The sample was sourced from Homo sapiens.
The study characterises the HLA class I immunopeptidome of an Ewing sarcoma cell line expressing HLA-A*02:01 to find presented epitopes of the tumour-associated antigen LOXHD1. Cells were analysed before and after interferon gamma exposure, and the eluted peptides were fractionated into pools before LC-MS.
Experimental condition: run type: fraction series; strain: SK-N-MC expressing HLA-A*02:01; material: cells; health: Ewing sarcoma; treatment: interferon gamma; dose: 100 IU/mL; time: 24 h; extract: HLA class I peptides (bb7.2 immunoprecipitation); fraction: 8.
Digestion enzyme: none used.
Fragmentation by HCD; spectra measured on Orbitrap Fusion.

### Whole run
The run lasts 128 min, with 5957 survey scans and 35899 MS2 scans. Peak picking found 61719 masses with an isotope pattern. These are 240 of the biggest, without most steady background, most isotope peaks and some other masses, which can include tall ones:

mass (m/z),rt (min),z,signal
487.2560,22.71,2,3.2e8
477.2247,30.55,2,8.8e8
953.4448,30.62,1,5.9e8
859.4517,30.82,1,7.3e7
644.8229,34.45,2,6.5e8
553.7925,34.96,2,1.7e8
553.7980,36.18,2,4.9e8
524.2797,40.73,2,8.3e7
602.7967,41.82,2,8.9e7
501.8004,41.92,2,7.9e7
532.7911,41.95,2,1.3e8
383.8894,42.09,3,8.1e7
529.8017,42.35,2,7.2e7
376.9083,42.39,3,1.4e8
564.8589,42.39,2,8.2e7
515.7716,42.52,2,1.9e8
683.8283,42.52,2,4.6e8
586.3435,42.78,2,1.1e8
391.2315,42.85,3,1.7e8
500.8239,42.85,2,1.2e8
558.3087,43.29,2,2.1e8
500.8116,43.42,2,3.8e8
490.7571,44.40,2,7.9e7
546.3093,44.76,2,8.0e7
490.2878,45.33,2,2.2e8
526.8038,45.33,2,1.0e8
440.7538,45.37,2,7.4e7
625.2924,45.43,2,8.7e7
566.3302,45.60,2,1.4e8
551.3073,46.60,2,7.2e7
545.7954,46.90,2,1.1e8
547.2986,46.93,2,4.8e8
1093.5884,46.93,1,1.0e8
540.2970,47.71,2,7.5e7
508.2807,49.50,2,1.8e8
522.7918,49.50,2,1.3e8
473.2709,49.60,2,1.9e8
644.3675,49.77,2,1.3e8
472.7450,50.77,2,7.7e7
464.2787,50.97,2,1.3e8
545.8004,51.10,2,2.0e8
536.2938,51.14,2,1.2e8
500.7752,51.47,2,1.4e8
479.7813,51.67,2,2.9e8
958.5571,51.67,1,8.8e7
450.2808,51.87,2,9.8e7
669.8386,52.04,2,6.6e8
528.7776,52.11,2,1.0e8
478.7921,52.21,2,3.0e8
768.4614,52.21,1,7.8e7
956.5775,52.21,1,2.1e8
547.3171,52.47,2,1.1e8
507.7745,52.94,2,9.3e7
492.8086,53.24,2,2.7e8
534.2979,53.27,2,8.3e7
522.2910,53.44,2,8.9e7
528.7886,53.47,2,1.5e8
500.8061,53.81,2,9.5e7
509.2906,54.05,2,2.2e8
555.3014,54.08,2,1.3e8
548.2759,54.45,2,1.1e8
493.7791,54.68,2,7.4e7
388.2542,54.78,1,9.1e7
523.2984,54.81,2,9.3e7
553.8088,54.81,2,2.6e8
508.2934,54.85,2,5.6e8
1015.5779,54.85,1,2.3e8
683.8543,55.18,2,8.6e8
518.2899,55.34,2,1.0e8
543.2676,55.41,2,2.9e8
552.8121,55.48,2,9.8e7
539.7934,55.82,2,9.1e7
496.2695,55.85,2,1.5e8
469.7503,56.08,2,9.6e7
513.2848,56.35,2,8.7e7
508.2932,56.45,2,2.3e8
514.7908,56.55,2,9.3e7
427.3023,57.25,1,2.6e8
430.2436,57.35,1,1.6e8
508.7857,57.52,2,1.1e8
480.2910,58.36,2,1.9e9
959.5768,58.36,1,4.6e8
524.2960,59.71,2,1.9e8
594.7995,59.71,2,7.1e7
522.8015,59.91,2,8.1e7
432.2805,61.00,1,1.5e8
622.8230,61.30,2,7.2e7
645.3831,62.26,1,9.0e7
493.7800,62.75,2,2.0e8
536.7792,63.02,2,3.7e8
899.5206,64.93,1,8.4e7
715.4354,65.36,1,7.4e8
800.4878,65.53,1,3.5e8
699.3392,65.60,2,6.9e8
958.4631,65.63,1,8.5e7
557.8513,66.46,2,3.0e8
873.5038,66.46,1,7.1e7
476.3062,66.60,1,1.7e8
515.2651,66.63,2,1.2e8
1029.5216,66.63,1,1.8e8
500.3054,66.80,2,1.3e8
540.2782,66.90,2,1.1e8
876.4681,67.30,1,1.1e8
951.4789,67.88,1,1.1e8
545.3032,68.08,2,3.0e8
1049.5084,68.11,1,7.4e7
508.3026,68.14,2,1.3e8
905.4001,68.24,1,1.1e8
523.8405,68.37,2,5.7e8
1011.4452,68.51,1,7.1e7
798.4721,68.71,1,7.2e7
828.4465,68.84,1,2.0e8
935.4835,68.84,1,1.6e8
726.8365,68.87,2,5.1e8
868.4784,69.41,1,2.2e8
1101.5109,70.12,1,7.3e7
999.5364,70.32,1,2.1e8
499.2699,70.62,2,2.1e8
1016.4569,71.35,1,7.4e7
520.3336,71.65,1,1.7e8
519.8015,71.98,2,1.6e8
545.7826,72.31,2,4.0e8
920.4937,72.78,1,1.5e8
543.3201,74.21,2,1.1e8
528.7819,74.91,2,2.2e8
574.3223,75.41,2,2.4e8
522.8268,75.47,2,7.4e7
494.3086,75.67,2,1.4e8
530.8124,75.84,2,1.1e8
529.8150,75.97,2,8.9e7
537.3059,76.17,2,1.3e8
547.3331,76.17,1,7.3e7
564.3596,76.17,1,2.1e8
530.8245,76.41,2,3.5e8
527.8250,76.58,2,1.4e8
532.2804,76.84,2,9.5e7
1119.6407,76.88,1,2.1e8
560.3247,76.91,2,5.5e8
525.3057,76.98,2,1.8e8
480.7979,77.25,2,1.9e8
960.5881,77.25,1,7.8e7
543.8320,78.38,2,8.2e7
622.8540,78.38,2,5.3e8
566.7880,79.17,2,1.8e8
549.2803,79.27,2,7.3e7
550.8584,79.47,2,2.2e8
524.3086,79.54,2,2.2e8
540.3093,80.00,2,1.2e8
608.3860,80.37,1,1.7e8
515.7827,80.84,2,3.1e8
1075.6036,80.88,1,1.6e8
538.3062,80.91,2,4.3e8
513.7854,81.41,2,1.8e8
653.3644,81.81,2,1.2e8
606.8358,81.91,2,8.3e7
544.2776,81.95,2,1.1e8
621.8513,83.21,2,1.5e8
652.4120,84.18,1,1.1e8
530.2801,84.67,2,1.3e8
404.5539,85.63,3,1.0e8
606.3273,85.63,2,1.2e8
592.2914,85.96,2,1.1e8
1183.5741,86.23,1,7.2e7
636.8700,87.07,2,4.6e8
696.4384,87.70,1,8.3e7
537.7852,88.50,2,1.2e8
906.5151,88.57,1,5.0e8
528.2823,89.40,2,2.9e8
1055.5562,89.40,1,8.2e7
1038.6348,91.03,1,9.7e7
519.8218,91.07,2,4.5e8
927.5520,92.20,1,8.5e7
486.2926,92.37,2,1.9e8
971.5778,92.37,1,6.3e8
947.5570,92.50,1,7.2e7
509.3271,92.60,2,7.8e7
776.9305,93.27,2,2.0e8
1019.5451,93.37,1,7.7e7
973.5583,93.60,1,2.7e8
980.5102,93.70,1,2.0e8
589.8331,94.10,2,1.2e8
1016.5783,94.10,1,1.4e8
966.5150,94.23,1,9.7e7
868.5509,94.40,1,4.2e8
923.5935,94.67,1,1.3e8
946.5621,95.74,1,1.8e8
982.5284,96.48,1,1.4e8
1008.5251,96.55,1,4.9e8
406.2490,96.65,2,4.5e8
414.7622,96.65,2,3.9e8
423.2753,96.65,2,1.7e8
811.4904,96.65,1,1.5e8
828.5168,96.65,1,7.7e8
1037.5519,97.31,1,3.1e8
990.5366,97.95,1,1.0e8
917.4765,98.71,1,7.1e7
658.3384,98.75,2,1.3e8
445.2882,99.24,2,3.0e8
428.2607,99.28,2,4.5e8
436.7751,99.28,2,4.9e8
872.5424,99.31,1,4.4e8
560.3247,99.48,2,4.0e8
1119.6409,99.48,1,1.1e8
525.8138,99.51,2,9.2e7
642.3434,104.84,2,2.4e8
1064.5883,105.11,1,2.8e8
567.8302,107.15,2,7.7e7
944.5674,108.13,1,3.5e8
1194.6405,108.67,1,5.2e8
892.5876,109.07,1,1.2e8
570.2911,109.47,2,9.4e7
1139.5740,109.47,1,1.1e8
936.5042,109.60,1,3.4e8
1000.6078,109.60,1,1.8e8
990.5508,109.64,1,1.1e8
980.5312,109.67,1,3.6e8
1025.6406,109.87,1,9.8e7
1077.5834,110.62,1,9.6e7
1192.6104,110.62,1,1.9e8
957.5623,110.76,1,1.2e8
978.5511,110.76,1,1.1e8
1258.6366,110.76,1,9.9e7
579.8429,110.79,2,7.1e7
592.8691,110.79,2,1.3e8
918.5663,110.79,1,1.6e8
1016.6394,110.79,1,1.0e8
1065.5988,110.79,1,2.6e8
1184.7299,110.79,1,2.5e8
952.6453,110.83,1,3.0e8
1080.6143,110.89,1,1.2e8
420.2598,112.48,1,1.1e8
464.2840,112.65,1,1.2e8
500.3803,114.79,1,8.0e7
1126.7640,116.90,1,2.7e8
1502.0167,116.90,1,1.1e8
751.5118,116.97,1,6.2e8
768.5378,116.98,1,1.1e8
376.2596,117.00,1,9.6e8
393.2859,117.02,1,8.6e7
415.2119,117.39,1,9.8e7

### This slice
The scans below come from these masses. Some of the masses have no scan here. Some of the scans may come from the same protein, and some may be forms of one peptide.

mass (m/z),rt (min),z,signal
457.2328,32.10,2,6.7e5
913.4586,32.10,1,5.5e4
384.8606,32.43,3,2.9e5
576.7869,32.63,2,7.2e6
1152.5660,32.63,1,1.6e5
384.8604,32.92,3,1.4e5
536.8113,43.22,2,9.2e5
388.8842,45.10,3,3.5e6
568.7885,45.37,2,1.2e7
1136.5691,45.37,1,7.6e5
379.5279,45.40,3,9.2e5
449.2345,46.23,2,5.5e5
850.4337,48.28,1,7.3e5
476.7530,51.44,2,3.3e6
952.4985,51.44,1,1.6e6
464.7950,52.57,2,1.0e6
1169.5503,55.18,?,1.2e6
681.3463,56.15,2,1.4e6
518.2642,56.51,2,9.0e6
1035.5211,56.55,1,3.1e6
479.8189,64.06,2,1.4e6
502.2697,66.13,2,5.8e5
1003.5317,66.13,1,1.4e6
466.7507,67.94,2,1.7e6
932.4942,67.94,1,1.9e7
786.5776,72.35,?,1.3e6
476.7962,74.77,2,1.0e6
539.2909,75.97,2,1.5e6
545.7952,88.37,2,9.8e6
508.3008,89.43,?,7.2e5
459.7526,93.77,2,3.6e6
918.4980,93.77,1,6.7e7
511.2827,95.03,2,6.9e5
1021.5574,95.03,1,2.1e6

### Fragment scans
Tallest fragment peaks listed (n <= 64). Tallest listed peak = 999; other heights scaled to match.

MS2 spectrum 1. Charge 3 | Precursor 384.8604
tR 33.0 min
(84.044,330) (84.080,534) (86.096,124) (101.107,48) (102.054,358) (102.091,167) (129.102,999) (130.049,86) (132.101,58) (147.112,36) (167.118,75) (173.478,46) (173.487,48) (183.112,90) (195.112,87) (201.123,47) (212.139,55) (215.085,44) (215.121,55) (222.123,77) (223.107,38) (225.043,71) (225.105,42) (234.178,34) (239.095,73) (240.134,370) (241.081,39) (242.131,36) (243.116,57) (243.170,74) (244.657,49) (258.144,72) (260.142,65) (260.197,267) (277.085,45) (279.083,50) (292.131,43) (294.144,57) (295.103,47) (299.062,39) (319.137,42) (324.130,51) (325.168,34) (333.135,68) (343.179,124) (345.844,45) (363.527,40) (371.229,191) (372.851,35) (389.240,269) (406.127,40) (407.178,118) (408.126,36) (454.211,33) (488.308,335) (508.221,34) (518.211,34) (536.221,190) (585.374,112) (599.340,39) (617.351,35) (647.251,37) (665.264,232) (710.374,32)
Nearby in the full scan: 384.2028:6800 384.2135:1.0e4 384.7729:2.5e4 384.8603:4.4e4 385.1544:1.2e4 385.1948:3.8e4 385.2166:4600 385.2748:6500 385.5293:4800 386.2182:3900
Peak labels:
  132.101 y1
  260.197 y2
  389.240 y3
  488.308 y4
  244.657 y4^2+
  617.351 y5
  260.142 b2
  407.178 b3
  536.221 b4
  665.264 b5
  333.135 b5^2+
  243.170 y2-NH3
  371.229 y3-H2O
  599.340 y5-H2O
  242.131 b2-H2O
  243.116 b2-NH3
  343.179 b3-CH4SO
  518.211 b4-H2O
  647.251 b5-H2O
  324.130 b5-H2O^2+
  101.107 a1
  363.527 p-CH4SO^3+
  406.127 int. M(ox)EE
  408.126 int. MM(ox)E
  84.044 immonium E-H2O
  84.080 immonium K-NH3
  86.096 immonium L/I
  102.054 immonium E
Sequences that fit:
1) KMM(ox)EEVEKL (confidence 99%)
Source protein: DnaJ homolog subfamily C member 2 (DNAJC2, Q99543)

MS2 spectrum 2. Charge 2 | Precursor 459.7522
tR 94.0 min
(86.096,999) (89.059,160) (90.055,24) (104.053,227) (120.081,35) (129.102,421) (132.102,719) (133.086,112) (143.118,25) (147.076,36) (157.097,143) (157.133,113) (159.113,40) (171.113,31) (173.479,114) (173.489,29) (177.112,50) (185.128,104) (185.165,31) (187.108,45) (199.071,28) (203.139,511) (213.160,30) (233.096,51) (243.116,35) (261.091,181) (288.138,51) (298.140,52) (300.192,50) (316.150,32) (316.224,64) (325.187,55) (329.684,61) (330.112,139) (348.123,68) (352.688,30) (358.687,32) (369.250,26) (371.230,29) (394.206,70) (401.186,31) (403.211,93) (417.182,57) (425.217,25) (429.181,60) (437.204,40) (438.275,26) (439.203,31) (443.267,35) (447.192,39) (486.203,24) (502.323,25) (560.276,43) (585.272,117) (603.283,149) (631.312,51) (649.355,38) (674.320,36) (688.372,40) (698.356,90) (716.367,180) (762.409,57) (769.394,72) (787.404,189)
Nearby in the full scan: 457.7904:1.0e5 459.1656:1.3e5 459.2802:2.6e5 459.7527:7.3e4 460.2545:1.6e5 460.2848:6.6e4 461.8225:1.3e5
Peak labels:
  132.102 y1
  203.139 y2
  316.224 y3
  502.323 y5
  762.409 y7
  157.097 b2
  288.138 b3
  417.182 b4
  603.283 b6
  716.367 b7
  787.404 b8
  185.128 y2-H2O
  486.203 b5-H2O
  585.272 b6-H2O
  698.356 b7-H2O
  769.394 b8-H2O
  129.102 a2
  688.372 a7
  159.113 int. SV-CO
  185.165 int. VI-CO
  187.108 int. SV
  213.160 int. VI
  233.096 int. ME-CO
  261.091 int. ME
  298.140 int. ESV-H2O
  300.192 int. SVI
  316.150 int. ESV
  330.112 int. MES-H2O
  348.123 int. MES
  371.230 int. SVIA
  447.192 int. VMES
  86.096 immonium L/I
  104.053 immonium M
Sequences that fit:
1) GVMESVIAL (confidence 99%)
Source protein: Protein unc-45 homolog A (UNC45A, Q9H3U1)

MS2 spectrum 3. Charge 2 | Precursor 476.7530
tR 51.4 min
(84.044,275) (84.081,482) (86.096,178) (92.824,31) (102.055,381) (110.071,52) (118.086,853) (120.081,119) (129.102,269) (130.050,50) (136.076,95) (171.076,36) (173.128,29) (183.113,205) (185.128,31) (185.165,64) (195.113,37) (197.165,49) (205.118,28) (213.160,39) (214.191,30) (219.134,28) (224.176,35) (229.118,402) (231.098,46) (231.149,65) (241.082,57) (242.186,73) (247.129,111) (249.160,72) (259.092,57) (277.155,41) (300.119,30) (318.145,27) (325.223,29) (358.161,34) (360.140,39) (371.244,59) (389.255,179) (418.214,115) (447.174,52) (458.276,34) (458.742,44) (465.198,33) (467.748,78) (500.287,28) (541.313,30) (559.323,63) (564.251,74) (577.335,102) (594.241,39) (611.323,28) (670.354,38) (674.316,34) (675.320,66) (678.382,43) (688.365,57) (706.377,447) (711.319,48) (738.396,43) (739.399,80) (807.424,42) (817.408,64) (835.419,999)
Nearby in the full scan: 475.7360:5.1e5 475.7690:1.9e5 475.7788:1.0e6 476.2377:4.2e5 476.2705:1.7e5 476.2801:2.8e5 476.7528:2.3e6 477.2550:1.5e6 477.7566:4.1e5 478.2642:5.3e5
Peak labels:
  118.086 y1
  247.129 y2
  564.251 y5
  711.319 y6
  242.186 b2
  389.255 b3
  577.335 b5
  706.377 b6
  835.419 b7
  418.214 b7^2+
  229.118 y2-H2O
  358.161 y3-H2O
  224.176 b2-H2O
  371.244 b3-H2O
  458.276 b4-H2O
  559.323 b5-H2O
  688.365 b6-H2O
  817.408 b7-H2O
  214.191 a2
  678.382 a6
  807.424 a7
  467.748 p-H2O^2+
  231.098 int. TE
  241.082 int. EE-H2O
  259.092 int. EE
  360.140 int. TEE
  447.174 int. STEE
  465.198 int. FSTE
  84.044 immonium E-H2O
  84.081 immonium K-NH3
  86.096 immonium L/I
  102.055 immonium E
  120.081 immonium F
Sequences that fit:
1) KLFSTEEV (confidence 98%)
Source protein: C2 domain-containing protein 3 (C2CD3, Q4AC94)

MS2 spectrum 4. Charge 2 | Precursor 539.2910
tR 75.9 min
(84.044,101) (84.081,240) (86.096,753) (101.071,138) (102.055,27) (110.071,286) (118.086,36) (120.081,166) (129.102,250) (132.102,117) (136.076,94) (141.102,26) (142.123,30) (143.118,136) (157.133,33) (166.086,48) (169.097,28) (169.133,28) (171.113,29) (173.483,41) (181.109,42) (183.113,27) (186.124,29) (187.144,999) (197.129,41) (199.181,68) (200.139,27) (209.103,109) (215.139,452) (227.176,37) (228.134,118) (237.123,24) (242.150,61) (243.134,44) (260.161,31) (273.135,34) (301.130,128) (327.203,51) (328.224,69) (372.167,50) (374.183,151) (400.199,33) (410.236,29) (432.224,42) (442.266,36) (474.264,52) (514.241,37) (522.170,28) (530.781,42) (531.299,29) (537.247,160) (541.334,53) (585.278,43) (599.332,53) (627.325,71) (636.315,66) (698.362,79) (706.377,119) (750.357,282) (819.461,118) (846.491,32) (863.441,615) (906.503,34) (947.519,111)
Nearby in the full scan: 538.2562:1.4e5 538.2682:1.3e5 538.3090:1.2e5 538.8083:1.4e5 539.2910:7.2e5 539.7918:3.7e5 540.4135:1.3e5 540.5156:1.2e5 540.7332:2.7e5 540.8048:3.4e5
Peak labels:
  166.086 y1
  237.123 y2
  374.183 y3
  537.247 y4
  636.315 y5
  750.357 y6
  863.441 y7
  432.224 y7^2+
  215.139 b2
  328.224 b3
  442.266 b4
  541.334 b5
  197.129 b2-H2O
  187.144 a2
  530.781 p-NH3^2+
  181.109 int. HA-CO
  199.181 int. LL-CO
  200.139 int. LN-CO
  209.103 int. HA
  227.176 int. LL
  228.134 int. LN
  273.135 int. YH-CO
  301.130 int. YH
  327.203 int. LNV
  372.167 int. YHA
  400.199 int. VYH
  514.241 int. NVYH
  86.096 immonium L/I
  110.071 immonium H
  120.081 immonium F
  136.076 immonium Y
Sequences that fit:
1) TLLNVYHAF (confidence 99%)
Source protein: ATP-dependent RNA helicase DHX15 (DHX15, O43143)

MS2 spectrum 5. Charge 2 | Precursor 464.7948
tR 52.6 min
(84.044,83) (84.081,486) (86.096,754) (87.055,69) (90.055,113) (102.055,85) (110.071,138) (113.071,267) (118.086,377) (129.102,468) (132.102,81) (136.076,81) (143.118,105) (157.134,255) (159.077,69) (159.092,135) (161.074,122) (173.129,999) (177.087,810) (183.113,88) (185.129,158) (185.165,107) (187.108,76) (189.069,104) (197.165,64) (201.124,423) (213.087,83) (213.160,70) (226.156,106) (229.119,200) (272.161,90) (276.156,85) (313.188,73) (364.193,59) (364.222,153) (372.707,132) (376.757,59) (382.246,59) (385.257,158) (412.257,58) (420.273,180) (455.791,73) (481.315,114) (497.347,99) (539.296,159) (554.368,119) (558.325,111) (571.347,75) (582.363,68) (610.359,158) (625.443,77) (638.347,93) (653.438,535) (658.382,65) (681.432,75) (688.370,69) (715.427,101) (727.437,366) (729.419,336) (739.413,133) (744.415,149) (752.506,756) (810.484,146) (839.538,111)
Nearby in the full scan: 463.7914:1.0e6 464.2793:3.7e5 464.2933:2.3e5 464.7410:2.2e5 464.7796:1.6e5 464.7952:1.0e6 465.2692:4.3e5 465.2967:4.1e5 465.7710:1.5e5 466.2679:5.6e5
Peak labels:
  90.055 y1
  177.087 y2
  276.156 y3
  497.347 b5
  554.368 b6
  653.438 b7
  752.506 b8
  376.757 b8^2+
  839.538 b9
  420.273 b9^2+
  159.077 y2-H2O
  625.443 a7
  455.791 p-H2O^2+
  313.188 int. LAAG
  84.081 immonium K-NH3
  86.096 immonium L/I
Sequences that fit:
1) KLLAAGVVSA (confidence 99%)
Source protein: Protein unc-45 homolog A (UNC45A, Q9H3U1)

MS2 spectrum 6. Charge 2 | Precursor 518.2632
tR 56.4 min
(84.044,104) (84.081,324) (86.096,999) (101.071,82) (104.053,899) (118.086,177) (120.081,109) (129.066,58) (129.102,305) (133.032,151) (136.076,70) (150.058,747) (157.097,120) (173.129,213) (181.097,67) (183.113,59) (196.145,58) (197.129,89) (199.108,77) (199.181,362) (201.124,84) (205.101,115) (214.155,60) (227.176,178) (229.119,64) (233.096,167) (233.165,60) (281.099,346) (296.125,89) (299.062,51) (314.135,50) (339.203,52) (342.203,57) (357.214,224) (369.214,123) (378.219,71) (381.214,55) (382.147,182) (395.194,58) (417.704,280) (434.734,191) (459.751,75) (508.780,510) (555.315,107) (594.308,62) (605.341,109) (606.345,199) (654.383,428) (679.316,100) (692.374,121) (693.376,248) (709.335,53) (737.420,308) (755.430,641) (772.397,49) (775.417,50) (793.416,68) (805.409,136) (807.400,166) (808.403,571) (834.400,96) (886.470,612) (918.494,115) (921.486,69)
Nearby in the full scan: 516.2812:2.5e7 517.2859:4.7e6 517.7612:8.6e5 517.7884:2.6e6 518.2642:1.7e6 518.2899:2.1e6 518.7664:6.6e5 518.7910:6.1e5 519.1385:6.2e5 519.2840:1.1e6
Peak labels:
  150.058 y1
  281.099 y2
  382.147 y3
  679.316 y6
  357.214 b3
  555.315 b5
  654.383 b6
  755.430 b7
  378.219 b7^2+
  886.470 b8
  339.203 b3-H2O
  737.420 b7-H2O
  369.214 b7-H2O^2+
  434.734 b8-H2O^2+
  173.129 int. TV-CO
  181.097 int. PT-H2O
  183.113 int. TV-H2O
  199.108 int. PT
  201.124 int. TV
  205.101 int. TM-CO
  229.119 int. ID
  233.096 int. TM
  296.125 int. DPT-H2O
  314.135 int. DPT
  84.081 immonium K-NH3
  86.096 immonium L/I
  104.053 immonium M
Sequences that fit:
1) KIDPTVTMM (confidence 98%)
Source protein: 26S proteasome regulatory subunit 7 (PSMC2, P35998)

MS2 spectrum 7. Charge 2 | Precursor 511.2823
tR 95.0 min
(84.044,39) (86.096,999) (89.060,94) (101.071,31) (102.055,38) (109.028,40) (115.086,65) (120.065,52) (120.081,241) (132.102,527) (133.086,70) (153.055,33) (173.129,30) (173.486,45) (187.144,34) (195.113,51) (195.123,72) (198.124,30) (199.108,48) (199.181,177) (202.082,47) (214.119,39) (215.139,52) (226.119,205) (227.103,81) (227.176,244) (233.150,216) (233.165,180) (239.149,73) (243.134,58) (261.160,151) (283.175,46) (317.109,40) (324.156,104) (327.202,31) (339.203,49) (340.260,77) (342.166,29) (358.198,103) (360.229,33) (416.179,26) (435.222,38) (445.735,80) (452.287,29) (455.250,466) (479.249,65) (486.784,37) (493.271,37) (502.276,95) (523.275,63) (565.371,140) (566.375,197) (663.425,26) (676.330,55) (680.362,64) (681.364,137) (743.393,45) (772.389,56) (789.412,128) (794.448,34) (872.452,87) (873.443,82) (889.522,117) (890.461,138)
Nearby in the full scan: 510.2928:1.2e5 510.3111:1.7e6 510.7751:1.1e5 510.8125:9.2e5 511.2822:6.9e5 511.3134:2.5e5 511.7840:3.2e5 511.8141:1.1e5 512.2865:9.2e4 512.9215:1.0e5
Peak labels:
  132.102 y1
  233.150 y2
  261.160 b2
  360.229 b3
  676.330 b6
  789.412 b7
  890.461 b8
  215.139 y2-H2O
  743.393 y7-H2O
  772.389 b7-NH3
  872.452 b8-H2O
  873.443 b8-NH3
  233.165 a2
  502.276 p-H2O^2+
  202.082 int. NS
  214.119 int. VN
  317.109 int. NSD
  327.202 int. LVN
  416.179 int. VNSD
  86.096 immonium L/I
  120.081 immonium F
Sequences that fit:
1) FLVNSDLTL (confidence 99%)
Source protein: Origin recognition complex subunit 2 (ORC2, Q13416)

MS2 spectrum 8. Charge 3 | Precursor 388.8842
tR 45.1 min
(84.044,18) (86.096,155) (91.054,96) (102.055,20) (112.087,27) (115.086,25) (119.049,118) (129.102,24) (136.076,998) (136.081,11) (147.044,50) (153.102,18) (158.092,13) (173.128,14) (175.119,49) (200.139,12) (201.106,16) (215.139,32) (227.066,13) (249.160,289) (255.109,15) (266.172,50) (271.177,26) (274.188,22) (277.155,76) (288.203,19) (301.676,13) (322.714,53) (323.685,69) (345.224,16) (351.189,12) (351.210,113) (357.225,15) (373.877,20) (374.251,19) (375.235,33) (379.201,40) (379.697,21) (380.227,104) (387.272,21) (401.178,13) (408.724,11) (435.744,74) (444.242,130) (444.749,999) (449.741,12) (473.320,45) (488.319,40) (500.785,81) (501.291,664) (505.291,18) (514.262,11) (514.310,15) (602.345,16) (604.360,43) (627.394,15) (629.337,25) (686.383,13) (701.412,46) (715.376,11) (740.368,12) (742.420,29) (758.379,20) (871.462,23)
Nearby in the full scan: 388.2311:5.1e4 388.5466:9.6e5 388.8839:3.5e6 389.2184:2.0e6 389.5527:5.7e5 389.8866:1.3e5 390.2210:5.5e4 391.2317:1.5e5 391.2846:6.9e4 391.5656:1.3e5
Peak labels:
  288.203 y2
  387.272 y3
  488.319 y4
  322.714 y5^2+
  380.227 y6^2+
  444.749 y7^2+
  501.291 y8^2+
  277.155 b2
  271.177 y2-NH3
  627.394 y5-NH3
  742.420 y6-NH3
  871.462 y7-NH3
  435.744 y7-H2O^2+
  249.160 a2
  357.225 int. RTV
  401.178 int. EDR
  514.262 int. LEDR
  84.044 immonium E-H2O
  86.096 immonium L/I
  102.055 immonium E
  112.087 immonium R-NH3
  136.076 immonium Y
Sequences that fit:
1) YLEDRTVRL (confidence 99%)
Source protein: Ras-related protein Rab-6A (RAB6A, P20340) (or a close relative)
Further peaks fit a co-eluting peptide: YLADPMKARV/3 at m/z 388.55, with y2 274.188, y3 345.224, y4 473.320, y5 604.360, y6 701.412

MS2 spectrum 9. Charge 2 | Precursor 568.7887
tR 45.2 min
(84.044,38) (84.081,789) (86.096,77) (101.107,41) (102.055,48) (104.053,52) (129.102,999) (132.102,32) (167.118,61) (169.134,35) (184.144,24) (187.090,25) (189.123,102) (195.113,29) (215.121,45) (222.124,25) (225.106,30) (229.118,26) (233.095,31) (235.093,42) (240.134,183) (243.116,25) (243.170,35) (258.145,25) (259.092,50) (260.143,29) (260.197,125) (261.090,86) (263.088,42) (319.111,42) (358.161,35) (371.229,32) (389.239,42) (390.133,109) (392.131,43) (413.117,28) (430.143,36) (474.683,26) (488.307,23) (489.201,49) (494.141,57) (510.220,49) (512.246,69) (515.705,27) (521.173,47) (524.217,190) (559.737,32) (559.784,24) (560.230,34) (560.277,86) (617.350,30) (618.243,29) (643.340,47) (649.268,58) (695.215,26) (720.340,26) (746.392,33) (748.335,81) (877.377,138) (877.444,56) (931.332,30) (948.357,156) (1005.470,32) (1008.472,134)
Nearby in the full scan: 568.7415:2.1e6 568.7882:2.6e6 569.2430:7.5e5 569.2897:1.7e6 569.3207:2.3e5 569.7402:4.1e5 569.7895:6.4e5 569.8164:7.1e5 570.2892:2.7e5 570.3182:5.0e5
Against scan 1, the neutral mass is about 16.00 Da lighter. Shared peaks include that scan's b2, y1, y2, y3, y4 and y5. Shifted by that mass: scan 1's b5 to 649.268.
Peak labels:
  132.102 y1
  260.197 y2
  389.239 y3
  488.307 y4
  617.350 y5
  746.392 y6
  1008.472 y8
  260.143 b2
  649.268 b5
  748.335 b6
  877.377 b7
  1005.470 b8
  243.170 y2-NH3
  371.229 y3-H2O
  243.116 b2-NH3
  101.107 a1
  720.340 a6
  559.784 p-H2O^2+
  560.277 p-NH3^2+
  358.161 int. EEV
  390.133 int. MEE
  392.131 int. MME
  489.201 int. MEEV
  521.173 int. MMEE
  84.044 immonium E-H2O
  84.081 immonium K-NH3
  86.096 immonium L/I
  102.055 immonium E
  104.053 immonium M
Sequences that fit:
1) KMMEEVEKL (confidence 99%)
Source protein: DnaJ homolog subfamily C member 2 (DNAJC2, Q99543)

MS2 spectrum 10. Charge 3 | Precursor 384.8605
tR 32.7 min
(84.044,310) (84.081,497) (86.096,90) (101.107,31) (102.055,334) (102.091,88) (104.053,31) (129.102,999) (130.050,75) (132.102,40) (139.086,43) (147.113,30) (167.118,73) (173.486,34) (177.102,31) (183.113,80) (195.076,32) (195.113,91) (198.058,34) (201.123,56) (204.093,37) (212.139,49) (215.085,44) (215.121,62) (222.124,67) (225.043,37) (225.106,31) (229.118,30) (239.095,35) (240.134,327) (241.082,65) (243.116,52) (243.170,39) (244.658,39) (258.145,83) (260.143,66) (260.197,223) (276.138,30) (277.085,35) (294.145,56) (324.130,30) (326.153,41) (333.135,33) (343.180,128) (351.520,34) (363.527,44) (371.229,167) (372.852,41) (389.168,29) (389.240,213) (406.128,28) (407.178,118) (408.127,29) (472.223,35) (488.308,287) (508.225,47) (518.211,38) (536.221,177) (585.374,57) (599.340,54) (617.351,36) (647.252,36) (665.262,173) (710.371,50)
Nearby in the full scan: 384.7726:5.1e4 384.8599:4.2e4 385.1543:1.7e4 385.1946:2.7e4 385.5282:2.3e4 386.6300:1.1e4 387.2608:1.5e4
Same precursor as scan 1 and at about the same time. Shared peaks include that scan's b5, b5^2+, y1, y2, y3, y4, y4^2+ and y5.
Peak labels:
  132.102 y1
  260.197 y2
  389.240 y3
  488.308 y4
  244.658 y4^2+
  617.351 y5
  260.143 b2
  407.178 b3
  204.093 b3^2+
  536.221 b4
  665.262 b5
  333.135 b5^2+
  243.170 y2-NH3
  371.229 y3-H2O
  599.340 y5-H2O
  243.116 b2-NH3
  343.180 b3-CH4SO
  389.168 b3-H2O
  472.223 b4-CH4SO
  518.211 b4-H2O
  647.252 b5-H2O
  324.130 b5-H2O^2+
  101.107 a1
  508.225 a4
  363.527 p-CH4SO^3+
  406.128 int. M(ox)EE
  408.127 int. MM(ox)E
  84.044 immonium E-H2O
  84.081 immonium K-NH3
  86.096 immonium L/I
  102.055 immonium E
  104.053 immonium M
Sequences that fit:
1) KMM(ox)EEVEKL (confidence 90%)
2) KM(ox)MEEVEKL (confidence 10%)
The doubt is over which residue is modified.
Source protein: DnaJ homolog subfamily C member 2 (DNAJC2, Q99543)

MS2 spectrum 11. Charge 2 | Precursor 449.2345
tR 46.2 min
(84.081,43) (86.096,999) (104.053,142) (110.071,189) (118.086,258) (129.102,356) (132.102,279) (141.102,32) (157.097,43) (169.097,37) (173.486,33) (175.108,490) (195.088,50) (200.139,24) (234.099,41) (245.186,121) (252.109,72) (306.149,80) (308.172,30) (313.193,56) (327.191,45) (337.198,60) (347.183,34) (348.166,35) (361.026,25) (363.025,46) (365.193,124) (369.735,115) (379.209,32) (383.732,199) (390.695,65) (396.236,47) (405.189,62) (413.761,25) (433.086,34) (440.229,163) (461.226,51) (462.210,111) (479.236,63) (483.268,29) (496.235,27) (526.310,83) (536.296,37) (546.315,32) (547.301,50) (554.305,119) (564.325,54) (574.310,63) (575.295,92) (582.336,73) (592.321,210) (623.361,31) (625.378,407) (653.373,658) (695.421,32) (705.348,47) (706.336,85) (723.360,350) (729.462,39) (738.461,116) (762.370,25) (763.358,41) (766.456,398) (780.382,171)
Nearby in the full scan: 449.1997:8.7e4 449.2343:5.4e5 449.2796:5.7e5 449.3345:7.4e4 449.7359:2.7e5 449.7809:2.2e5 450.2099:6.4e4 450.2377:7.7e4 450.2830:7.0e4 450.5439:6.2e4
Peak labels:
  118.086 y1
  175.108 y2
  306.149 y3
  365.193 b3
  479.236 b5
  592.321 b6
  723.360 b7
  780.382 b8
  390.695 b8^2+
  157.097 y2-H2O
  347.183 b3-H2O
  348.166 b3-NH3
  405.189 b4-NH3
  461.226 b5-H2O
  462.210 b5-NH3
  574.310 b6-H2O
  575.295 b6-NH3
  705.348 b7-H2O
  706.336 b7-NH3
  762.370 b8-H2O
  763.358 b8-NH3
  200.139 a2
  337.198 a3
  564.325 a6
  440.229 p-H2O^2+
  195.088 int. HG
  252.109 int. HGG
  86.096 immonium L/I
  104.053 immonium M
  110.071 immonium H
Sequences that fit:
1) QVHGGLMGV (confidence 99%)
Source protein: Glycerol-3-phosphate acyltransferase 4 (GPAT4, Q86UL3)

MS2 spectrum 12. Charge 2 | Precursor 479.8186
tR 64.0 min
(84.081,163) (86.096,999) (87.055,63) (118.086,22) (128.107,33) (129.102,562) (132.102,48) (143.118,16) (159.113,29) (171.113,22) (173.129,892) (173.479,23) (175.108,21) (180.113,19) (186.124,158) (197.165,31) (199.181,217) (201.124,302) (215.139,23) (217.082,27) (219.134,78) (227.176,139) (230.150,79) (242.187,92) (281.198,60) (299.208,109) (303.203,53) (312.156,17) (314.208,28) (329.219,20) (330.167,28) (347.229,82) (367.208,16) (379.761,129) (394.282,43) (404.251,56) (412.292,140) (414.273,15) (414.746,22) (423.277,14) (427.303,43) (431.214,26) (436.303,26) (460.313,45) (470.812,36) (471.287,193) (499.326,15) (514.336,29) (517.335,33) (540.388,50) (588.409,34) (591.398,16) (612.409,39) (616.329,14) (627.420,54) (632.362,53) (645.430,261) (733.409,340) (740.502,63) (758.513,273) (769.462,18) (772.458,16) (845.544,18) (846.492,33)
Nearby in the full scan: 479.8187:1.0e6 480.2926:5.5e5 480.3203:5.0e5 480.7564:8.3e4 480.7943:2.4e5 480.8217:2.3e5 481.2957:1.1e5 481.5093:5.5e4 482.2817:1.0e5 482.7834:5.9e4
Peak labels:
  132.102 y1
  219.134 y2
  347.229 y3
  460.313 y4
  588.409 y5
  645.430 y6
  758.513 y7
  379.761 y7^2+
  436.303 y8^2+
  201.124 b2
  314.208 b3
  499.326 b5
  612.409 b6
  740.502 b7
  414.273 b8^2+
  329.219 y3-H2O
  627.420 y6-H2O
  173.129 a2
  470.812 p-H2O^2+
  143.118 int. LG-CO
  171.113 int. LG
  186.124 int. GK
  242.187 int. KL
  299.208 int. LGK
  412.292 int. LLGK
  427.303 int. GKLK
  84.081 immonium K-NH3
  86.096 immonium L/I
Sequences that fit:
1) SLLGKLKSL (confidence 99%)
Source protein: Endosome/lysosome-associated apoptosis and autophagy regulator family member 2 (ELAPOR2, A8MWY0)
Further peaks fit a co-eluting peptide: ILTDITKGV/2 at m/z 480.29, with y1 118.086, y2 175.108, b2 227.176, y3 303.203, y4 404.251, y5 517.335, y6 632.362, y7 733.409, y8 846.492

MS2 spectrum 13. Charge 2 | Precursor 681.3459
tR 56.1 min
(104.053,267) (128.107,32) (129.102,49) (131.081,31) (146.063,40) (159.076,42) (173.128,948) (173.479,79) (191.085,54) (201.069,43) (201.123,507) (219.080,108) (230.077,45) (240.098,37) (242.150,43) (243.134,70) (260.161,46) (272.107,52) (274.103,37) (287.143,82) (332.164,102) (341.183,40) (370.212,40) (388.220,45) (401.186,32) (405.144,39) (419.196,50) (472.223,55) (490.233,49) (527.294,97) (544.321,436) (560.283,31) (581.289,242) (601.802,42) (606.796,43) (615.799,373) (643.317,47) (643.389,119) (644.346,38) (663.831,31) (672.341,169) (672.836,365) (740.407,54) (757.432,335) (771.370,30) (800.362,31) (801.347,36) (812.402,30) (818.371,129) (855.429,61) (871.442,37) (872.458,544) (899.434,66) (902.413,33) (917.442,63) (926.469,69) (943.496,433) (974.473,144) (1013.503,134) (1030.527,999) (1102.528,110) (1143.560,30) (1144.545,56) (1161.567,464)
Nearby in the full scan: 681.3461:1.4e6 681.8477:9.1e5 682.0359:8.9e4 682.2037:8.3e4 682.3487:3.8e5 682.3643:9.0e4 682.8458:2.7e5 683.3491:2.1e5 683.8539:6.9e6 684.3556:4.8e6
Peak labels:
  260.161 y2
  388.220 y3
  544.321 y4
  643.389 y5
  757.432 y6
  872.458 y7
  943.496 y8
  1030.527 y9
  1161.567 y10
  581.289 y10^2+
  201.123 b2
  332.164 b3
  419.196 b4
  490.233 b5
  818.371 b8
  974.473 b9
  1102.528 b10
  615.799 b11^2+
  242.150 y2-H2O
  243.134 y2-NH3
  370.212 y3-H2O
  527.294 y4-NH3
  740.407 y6-NH3
  855.429 y7-NH3
  926.469 y8-NH3
  1013.503 y9-NH3
  1143.560 y10-H2O
  1144.545 y10-NH3
  401.186 b4-H2O
  472.223 b5-H2O
  800.362 b8-H2O
  801.347 b8-NH3
  606.796 b11-H2O^2+
  173.128 a2
  672.341 p-H2O^2+
  672.836 p-NH3^2+
  131.081 int. SA-CO
  159.076 int. SA
  191.085 int. MS-CO
  201.069 int. MS-H2O
  219.080 int. MS
  230.077 int. DN
  274.103 int. SAD
  405.144 int. MSAD
  104.053 immonium M
Sequences that fit:
1) SLMSADNVRQQL (confidence 99%)
Source protein: ATP-dependent RNA helicase DHX15 (DHX15, O43143)

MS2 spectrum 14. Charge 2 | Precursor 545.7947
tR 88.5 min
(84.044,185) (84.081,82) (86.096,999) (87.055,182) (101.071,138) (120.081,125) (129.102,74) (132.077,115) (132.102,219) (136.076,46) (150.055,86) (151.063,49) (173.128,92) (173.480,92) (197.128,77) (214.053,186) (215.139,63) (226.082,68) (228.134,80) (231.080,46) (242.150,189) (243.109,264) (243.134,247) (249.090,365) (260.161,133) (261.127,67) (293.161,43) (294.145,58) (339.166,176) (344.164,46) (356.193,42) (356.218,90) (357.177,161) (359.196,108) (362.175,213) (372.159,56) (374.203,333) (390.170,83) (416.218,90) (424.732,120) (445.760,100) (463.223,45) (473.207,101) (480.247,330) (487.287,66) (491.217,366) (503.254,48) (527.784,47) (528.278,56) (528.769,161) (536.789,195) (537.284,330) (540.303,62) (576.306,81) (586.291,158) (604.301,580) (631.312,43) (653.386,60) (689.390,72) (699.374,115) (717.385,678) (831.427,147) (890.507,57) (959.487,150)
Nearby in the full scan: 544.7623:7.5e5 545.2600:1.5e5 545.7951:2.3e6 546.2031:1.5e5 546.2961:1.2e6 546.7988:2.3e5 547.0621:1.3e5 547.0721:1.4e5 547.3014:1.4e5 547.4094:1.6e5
Peak labels:
  132.102 y1
  260.161 y2
  374.203 y3
  487.287 y4
  249.090 b2
  362.175 b3
  491.217 b4
  604.301 b5
  717.385 b6
  831.427 b7
  959.487 b8
  242.150 y2-H2O
  243.134 y2-NH3
  356.193 y3-H2O
  357.177 y3-NH3
  231.080 b2-H2O
  344.164 b3-H2O
  473.207 b4-H2O
  540.303 b5-CH4SO
  586.291 b5-H2O
  653.386 b6-CH4SO
  699.374 b6-H2O
  463.223 a4
  576.306 a5
  689.390 a6
  536.789 p-H2O^2+
  537.284 p-NH3^2+
  228.134 int. IN
  243.109 int. NQ
  261.127 int. M(ox)L
  356.218 int. LEL
  372.159 int. M(ox)LE-H2O
  390.170 int. M(ox)LE
  503.254 int. M(ox)LEL
  84.044 immonium E-H2O
  86.096 immonium L/I
  87.055 immonium N
  101.071 immonium Q
Sequences that fit:
1) TM(ox)LELINQL (confidence 50%)
2) TM(ox)LELLNQL (confidence 50%)
The sequence fits with Ile and with Leu.
Source protein: 26S proteasome regulatory subunit 7 (PSMC2, P35998) (or a close relative)

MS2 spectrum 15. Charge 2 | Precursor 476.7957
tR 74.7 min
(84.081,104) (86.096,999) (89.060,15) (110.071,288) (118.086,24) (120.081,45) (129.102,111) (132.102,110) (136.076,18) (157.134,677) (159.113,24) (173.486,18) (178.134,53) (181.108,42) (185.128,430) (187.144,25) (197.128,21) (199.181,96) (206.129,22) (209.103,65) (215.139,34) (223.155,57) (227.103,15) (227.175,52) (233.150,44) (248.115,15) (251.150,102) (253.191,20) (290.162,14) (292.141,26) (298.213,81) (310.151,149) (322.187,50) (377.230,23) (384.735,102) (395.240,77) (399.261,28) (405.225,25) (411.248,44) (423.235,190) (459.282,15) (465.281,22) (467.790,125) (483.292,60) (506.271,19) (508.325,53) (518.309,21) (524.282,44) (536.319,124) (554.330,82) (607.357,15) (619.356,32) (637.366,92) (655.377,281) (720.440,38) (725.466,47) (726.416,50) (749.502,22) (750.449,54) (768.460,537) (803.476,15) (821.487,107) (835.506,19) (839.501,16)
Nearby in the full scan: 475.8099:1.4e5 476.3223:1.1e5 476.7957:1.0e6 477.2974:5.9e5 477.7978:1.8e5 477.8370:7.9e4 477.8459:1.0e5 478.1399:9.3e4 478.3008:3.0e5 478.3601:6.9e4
Peak labels:
  132.102 y1
  233.150 y2
  483.292 y4
  554.330 y5
  655.377 y6
  768.460 y7
  384.735 y7^2+
  185.128 b2
  298.213 b3
  399.261 b4
  607.357 b6
  720.440 b7
  821.487 b8
  411.248 b8^2+
  215.139 y2-H2O
  465.281 y4-H2O
  536.319 y5-H2O
  637.366 y6-H2O
  750.449 y7-H2O
  803.476 b8-H2O
  157.134 a2
  467.790 p-H2O^2+
  181.108 int. AH-CO
  199.181 int. LL-CO
  209.103 int. AH
  223.155 int. HL-CO
  227.175 int. LL
  251.150 int. HL
  292.141 int. TAH-H2O
  310.151 int. TAH
  322.187 int. AHL
  423.235 int. LTAH
  86.096 immonium L/I
  110.071 immonium H
Sequences that fit:
1) ALLTAHLTL (confidence 99%)
Source protein: Dol-P-Man:Man(5)GlcNAc(2)-PP-Dol alpha-1,3-mannosyltransferase (ALG3, Q92685)

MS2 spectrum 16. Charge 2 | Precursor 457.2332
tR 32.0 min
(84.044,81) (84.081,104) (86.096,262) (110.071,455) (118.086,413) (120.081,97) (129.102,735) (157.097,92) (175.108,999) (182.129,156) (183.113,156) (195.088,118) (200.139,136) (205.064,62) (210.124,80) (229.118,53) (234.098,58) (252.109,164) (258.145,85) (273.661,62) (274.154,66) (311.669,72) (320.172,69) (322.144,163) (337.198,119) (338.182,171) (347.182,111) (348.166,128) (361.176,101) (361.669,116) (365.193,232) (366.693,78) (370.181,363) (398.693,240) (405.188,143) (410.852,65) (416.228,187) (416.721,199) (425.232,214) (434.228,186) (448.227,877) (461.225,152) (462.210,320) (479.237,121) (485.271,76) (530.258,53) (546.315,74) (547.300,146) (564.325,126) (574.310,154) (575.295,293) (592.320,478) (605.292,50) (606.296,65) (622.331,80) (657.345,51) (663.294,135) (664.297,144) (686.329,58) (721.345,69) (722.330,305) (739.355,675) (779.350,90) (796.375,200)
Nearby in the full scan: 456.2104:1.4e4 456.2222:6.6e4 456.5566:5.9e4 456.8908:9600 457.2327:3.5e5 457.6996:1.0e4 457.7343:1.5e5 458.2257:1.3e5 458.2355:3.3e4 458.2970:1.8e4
Against scan 11, this peptide measures about 16.00 Da heavier. Recurring here: that scan's b3, b5, b6, y1 and y2. Shifted by that mass, divided by the ion's charge: that scan's b7 to 739.355, b8 to 796.375, b8^2+ to 398.693, y3 to 322.144.
Peak labels:
  118.086 y1
  175.108 y2
  322.144 y3
  686.329 y7
  365.193 b3
  479.237 b5
  592.320 b6
  739.355 b7
  370.181 b7^2+
  796.375 b8
  398.693 b8^2+
  157.097 y2-H2O
  258.145 y3-CH4SO
  485.271 y6-CH4SO
  622.331 y7-CH4SO
  210.124 b2-H2O
  347.182 b3-H2O
  348.166 b3-NH3
  405.188 b4-NH3
  461.225 b5-H2O
  462.210 b5-NH3
  574.310 b6-H2O
  575.295 b6-NH3
  721.345 b7-H2O
  722.330 b7-NH3
  361.176 b7-H2O^2+
  361.669 b7-NH3^2+
  779.350 b8-NH3
  200.139 a2
  337.198 a3
  564.325 a6
  425.232 p-CH4SO^2+
  448.227 p-H2O^2+
  195.088 int. HG
  205.064 int. M(ox)G
  252.109 int. HGG
  84.044 immonium Q-NH3
  86.096 immonium L/I
  110.071 immonium H
Sequences that fit:
1) QVHGGLM(ox)GV (confidence 99%)
Source protein: Glycerol-3-phosphate acyltransferase 4 (GPAT4, Q86UL3)

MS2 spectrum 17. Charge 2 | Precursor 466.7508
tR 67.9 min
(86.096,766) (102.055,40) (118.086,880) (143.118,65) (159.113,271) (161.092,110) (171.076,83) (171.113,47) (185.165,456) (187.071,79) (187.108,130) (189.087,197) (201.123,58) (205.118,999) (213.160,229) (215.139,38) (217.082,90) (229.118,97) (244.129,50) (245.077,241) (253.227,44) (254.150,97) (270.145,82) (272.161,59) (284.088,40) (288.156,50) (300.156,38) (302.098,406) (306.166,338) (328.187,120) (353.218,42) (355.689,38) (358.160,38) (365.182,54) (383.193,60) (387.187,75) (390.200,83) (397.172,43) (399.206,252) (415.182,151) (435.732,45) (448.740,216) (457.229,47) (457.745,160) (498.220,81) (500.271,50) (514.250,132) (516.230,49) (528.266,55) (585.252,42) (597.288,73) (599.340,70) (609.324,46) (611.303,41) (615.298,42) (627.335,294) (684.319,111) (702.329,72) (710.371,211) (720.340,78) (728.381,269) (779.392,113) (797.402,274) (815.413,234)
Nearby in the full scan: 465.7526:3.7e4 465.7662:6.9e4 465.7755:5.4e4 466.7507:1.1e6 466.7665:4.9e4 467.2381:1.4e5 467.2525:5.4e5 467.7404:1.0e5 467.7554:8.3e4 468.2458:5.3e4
Peak labels:
  118.086 y1
  205.118 y2
  306.166 y3
  720.340 y7
  213.160 b2
  328.187 b3
  457.229 b4
  514.250 b5
  627.335 b6
  728.381 b7
  815.413 b8
  187.108 y2-H2O
  288.156 y3-H2O
  702.329 y7-H2O
  609.324 b6-H2O
  710.371 b7-H2O
  797.402 b8-H2O
  185.165 a2
  599.340 a6
  457.745 p-H2O^2+
  143.118 int. GL-CO
  161.092 int. TS-CO
  171.076 int. TS-H2O
  171.113 int. GL
  187.071 int. EG
  189.087 int. TS
  201.123 int. LD-CO
  215.139 int. LT
  217.082 int. DE-CO
  229.118 int. LD
  245.077 int. DE
  254.150 int. GLT-H2O
  272.161 int. GLT
  284.088 int. DEG-H2O
  300.156 int. EGL
  302.098 int. DEG
  358.160 int. LDE
  415.182 int. LDEG
  86.096 immonium L/I
  102.055 immonium E
Sequences that fit:
1) VLDEGLTSV (confidence 99%)
Source protein: Protein ELYS (AHCTF1, Q8WYP5)

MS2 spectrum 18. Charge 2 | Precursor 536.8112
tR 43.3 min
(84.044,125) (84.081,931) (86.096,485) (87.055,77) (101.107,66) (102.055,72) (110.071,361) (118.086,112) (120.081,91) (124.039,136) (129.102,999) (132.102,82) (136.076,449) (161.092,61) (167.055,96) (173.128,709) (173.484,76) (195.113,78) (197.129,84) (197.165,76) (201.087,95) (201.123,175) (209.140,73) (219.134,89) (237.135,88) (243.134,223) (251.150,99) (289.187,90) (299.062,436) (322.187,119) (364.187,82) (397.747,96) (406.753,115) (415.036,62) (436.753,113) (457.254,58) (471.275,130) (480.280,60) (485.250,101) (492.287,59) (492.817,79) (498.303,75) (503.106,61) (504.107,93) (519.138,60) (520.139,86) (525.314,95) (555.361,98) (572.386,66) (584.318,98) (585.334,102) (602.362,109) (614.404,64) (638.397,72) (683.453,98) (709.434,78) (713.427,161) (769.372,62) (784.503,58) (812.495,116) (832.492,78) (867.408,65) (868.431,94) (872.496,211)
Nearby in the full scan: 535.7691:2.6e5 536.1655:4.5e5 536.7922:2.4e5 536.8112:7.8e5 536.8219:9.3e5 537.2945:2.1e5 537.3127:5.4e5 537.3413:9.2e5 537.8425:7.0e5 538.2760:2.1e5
Peak labels:
  161.092 y2
  289.187 y3
  525.314 y5
  638.397 y6
  709.434 y7
  872.496 y8
  436.753 y8^2+
  201.123 b2
  364.187 b3
  492.287 b9^2+
  173.128 a2
  322.187 int. ALH
  485.250 int. YALH
  84.081 immonium K-NH3
  86.096 immonium L/I
  101.107 immonium K
  110.071 immonium H
  136.076 immonium Y
Sequences that fit:
1) SLYALHVKAA (confidence 99%)
Source protein: Vitamin K epoxide reductase complex subunit 1 (VKORC1, Q9BQB6)

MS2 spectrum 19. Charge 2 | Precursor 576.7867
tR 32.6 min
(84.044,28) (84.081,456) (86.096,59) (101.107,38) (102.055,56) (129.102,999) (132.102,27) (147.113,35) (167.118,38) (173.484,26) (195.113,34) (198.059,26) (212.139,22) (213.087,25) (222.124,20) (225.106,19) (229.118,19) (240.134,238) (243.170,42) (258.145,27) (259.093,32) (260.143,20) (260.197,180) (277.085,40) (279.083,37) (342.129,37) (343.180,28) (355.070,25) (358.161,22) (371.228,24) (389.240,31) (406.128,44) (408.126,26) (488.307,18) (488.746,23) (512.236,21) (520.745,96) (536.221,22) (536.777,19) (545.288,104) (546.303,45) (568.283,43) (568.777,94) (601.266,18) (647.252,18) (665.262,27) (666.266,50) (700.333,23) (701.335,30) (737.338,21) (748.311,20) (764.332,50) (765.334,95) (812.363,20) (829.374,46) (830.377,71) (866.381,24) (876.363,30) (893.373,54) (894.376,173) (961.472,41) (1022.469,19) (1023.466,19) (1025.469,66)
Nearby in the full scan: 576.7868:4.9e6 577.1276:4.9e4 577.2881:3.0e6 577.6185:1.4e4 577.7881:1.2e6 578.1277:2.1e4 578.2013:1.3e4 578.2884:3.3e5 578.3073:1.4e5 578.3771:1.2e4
The same neutral mass as scan 1, in a different charge state and at about the same time. The peaks in common include that scan's b2, b4, b5, y1, y2, y3 and y4.
Peak labels:
  132.102 y1
  260.197 y2
  389.240 y3
  488.307 y4
  260.143 b2
  536.221 b4
  665.262 b5
  764.332 b6
  893.373 b7
  243.170 y2-NH3
  371.228 y3-H2O
  343.180 b3-CH4SO
  601.266 b5-CH4SO
  647.252 b5-H2O
  700.333 b6-CH4SO
  829.374 b7-CH4SO
  101.107 a1
  84.044 immonium E-H2O
  84.081 immonium K-NH3
  86.096 immonium L/I
  102.055 immonium E
Sequences that fit:
1) KMM(ox)EEVEKL (confidence 98%)
Source protein: DnaJ homolog subfamily C member 2 (DNAJC2, Q99543)

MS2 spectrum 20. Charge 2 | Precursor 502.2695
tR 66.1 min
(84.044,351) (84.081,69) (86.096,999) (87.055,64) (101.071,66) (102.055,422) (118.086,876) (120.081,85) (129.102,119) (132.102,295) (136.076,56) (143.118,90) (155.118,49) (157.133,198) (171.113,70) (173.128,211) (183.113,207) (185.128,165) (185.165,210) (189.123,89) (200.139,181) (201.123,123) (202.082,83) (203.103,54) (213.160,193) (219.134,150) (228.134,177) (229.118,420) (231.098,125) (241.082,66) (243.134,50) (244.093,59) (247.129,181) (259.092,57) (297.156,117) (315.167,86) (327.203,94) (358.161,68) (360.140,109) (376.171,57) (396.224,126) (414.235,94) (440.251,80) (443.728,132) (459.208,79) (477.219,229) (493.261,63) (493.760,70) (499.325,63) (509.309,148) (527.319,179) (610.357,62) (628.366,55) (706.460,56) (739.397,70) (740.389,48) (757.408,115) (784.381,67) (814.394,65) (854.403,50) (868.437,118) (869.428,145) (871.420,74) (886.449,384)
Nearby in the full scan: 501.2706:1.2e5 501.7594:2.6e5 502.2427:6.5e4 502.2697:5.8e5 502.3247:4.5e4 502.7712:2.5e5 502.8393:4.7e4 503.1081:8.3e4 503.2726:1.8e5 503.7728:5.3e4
Peak labels:
  118.086 y1
  247.129 y2
  376.171 y3
  477.219 y4
  213.160 b2
  327.203 b3
  414.235 b4
  527.319 b5
  628.366 b6
  757.408 b7
  886.449 b8
  229.118 y2-H2O
  358.161 y3-H2O
  459.208 y4-H2O
  396.224 b4-H2O
  509.309 b5-H2O
  610.357 b6-H2O
  739.397 b7-H2O
  740.389 b7-NH3
  868.437 b8-H2O
  869.428 b8-NH3
  185.165 a2
  499.325 a5
  493.261 p-H2O^2+
  493.760 p-NH3^2+
  173.128 int. SI-CO
  183.113 int. SI-H2O
  200.139 int. LN-CO
  201.123 int. SI
  202.082 int. NS
  203.103 int. TE-CO
  228.134 int. LN
  231.098 int. TE
  241.082 int. EE-H2O
  259.092 int. EE
  297.156 int. LNS-H2O
  315.167 int. LNS
  360.140 int. TEE
  84.044 immonium E-H2O
  86.096 immonium L/I
  87.055 immonium N
  102.055 immonium E
Sequences that fit:
1) VLNSITEEV (confidence 99%)
Source protein: Origin recognition complex subunit 2 (ORC2, Q13416)

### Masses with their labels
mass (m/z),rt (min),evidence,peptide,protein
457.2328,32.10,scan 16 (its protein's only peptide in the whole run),QVHGGLM(ox)GV,GPAT4 (rests on one peptide)
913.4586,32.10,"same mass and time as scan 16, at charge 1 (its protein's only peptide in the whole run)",QVHGGLM(ox)GV,GPAT4 (rests on one peptide)
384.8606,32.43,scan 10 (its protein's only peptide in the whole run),KMM(ox)EEVEKL (site uncertain),DNAJC2 (rests on one peptide)
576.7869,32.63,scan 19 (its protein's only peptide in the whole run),KMM(ox)EEVEKL,DNAJC2 (rests on one peptide)
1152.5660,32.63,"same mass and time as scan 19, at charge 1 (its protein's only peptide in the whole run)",KMM(ox)EEVEKL,DNAJC2 (rests on one peptide)
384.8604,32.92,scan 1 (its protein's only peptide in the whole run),KMM(ox)EEVEKL,DNAJC2 (rests on one peptide)
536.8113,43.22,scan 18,SLYALHVKAA,VKORC1
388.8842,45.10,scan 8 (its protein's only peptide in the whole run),YLEDRTVRL,RAB6A (or a close relative) (rests on one peptide)
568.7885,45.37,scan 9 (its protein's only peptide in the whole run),KMMEEVEKL,DNAJC2 (rests on one peptide)
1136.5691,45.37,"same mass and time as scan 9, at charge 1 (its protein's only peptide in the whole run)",KMMEEVEKL,DNAJC2 (rests on one peptide)
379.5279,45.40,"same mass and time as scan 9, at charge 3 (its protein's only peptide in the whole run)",KMMEEVEKL,DNAJC2 (rests on one peptide)
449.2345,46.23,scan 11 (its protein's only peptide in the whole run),QVHGGLMGV,GPAT4 (rests on one peptide)
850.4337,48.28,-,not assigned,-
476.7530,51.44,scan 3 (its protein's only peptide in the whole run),KLFSTEEV,C2CD3 (rests on one peptide)
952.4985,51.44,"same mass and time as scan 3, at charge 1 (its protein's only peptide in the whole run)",KLFSTEEV,C2CD3 (rests on one peptide)
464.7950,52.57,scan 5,KLLAAGVVSA,UNC45A
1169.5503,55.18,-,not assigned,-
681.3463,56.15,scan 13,SLMSADNVRQQL,DHX15
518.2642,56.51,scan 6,KIDPTVTMM,PSMC2
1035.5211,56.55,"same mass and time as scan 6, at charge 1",KIDPTVTMM,PSMC2
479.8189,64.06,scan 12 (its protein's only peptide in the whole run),SLLGKLKSL,ELAPOR2 (rests on one peptide)
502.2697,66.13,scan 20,VLNSITEEV,ORC2
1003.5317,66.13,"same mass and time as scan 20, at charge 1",VLNSITEEV,ORC2
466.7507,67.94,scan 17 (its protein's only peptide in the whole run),VLDEGLTSV,AHCTF1 (rests on one peptide)
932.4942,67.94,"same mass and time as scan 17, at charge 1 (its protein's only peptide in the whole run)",VLDEGLTSV,AHCTF1 (rests on one peptide)
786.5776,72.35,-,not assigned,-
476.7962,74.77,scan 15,ALLTAHLTL,ALG3
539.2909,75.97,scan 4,TLLNVYHAF,DHX15
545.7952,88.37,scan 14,TM(ox)LELINQL (I or L uncertain),PSMC2 (or a close relative)
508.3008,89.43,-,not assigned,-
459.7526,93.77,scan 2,GVMESVIAL,UNC45A
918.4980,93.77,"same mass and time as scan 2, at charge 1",GVMESVIAL,UNC45A
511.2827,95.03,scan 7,FLVNSDLTL,ORC2
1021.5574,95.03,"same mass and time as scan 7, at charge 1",FLVNSDLTL,ORC2

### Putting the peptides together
- Scans 2 and 5: 2 peptides of Protein unc-45 homolog A (UNC45A, Q9H3U1). These scans cover residues 437-445 and 638-647 of its 944 residues.
- Scans 4 and 13: 2 peptides of ATP-dependent RNA helicase DHX15 (DHX15, O43143). These scans cover residues 626-634 and 653-664 of its 795 residues.
- Scans 6 and 14: 2 peptides of 26S proteasome regulatory subunit 7 (PSMC2, P35998). These scans cover residues 156-164 and 298-306 of its 433 residues. 1 of the peptides could also come from a close relative.
- Scans 7 and 20: 2 peptides of Origin recognition complex subunit 2 (ORC2, Q13416). These scans cover residues 351-359 and 524-532 of its 577 residues.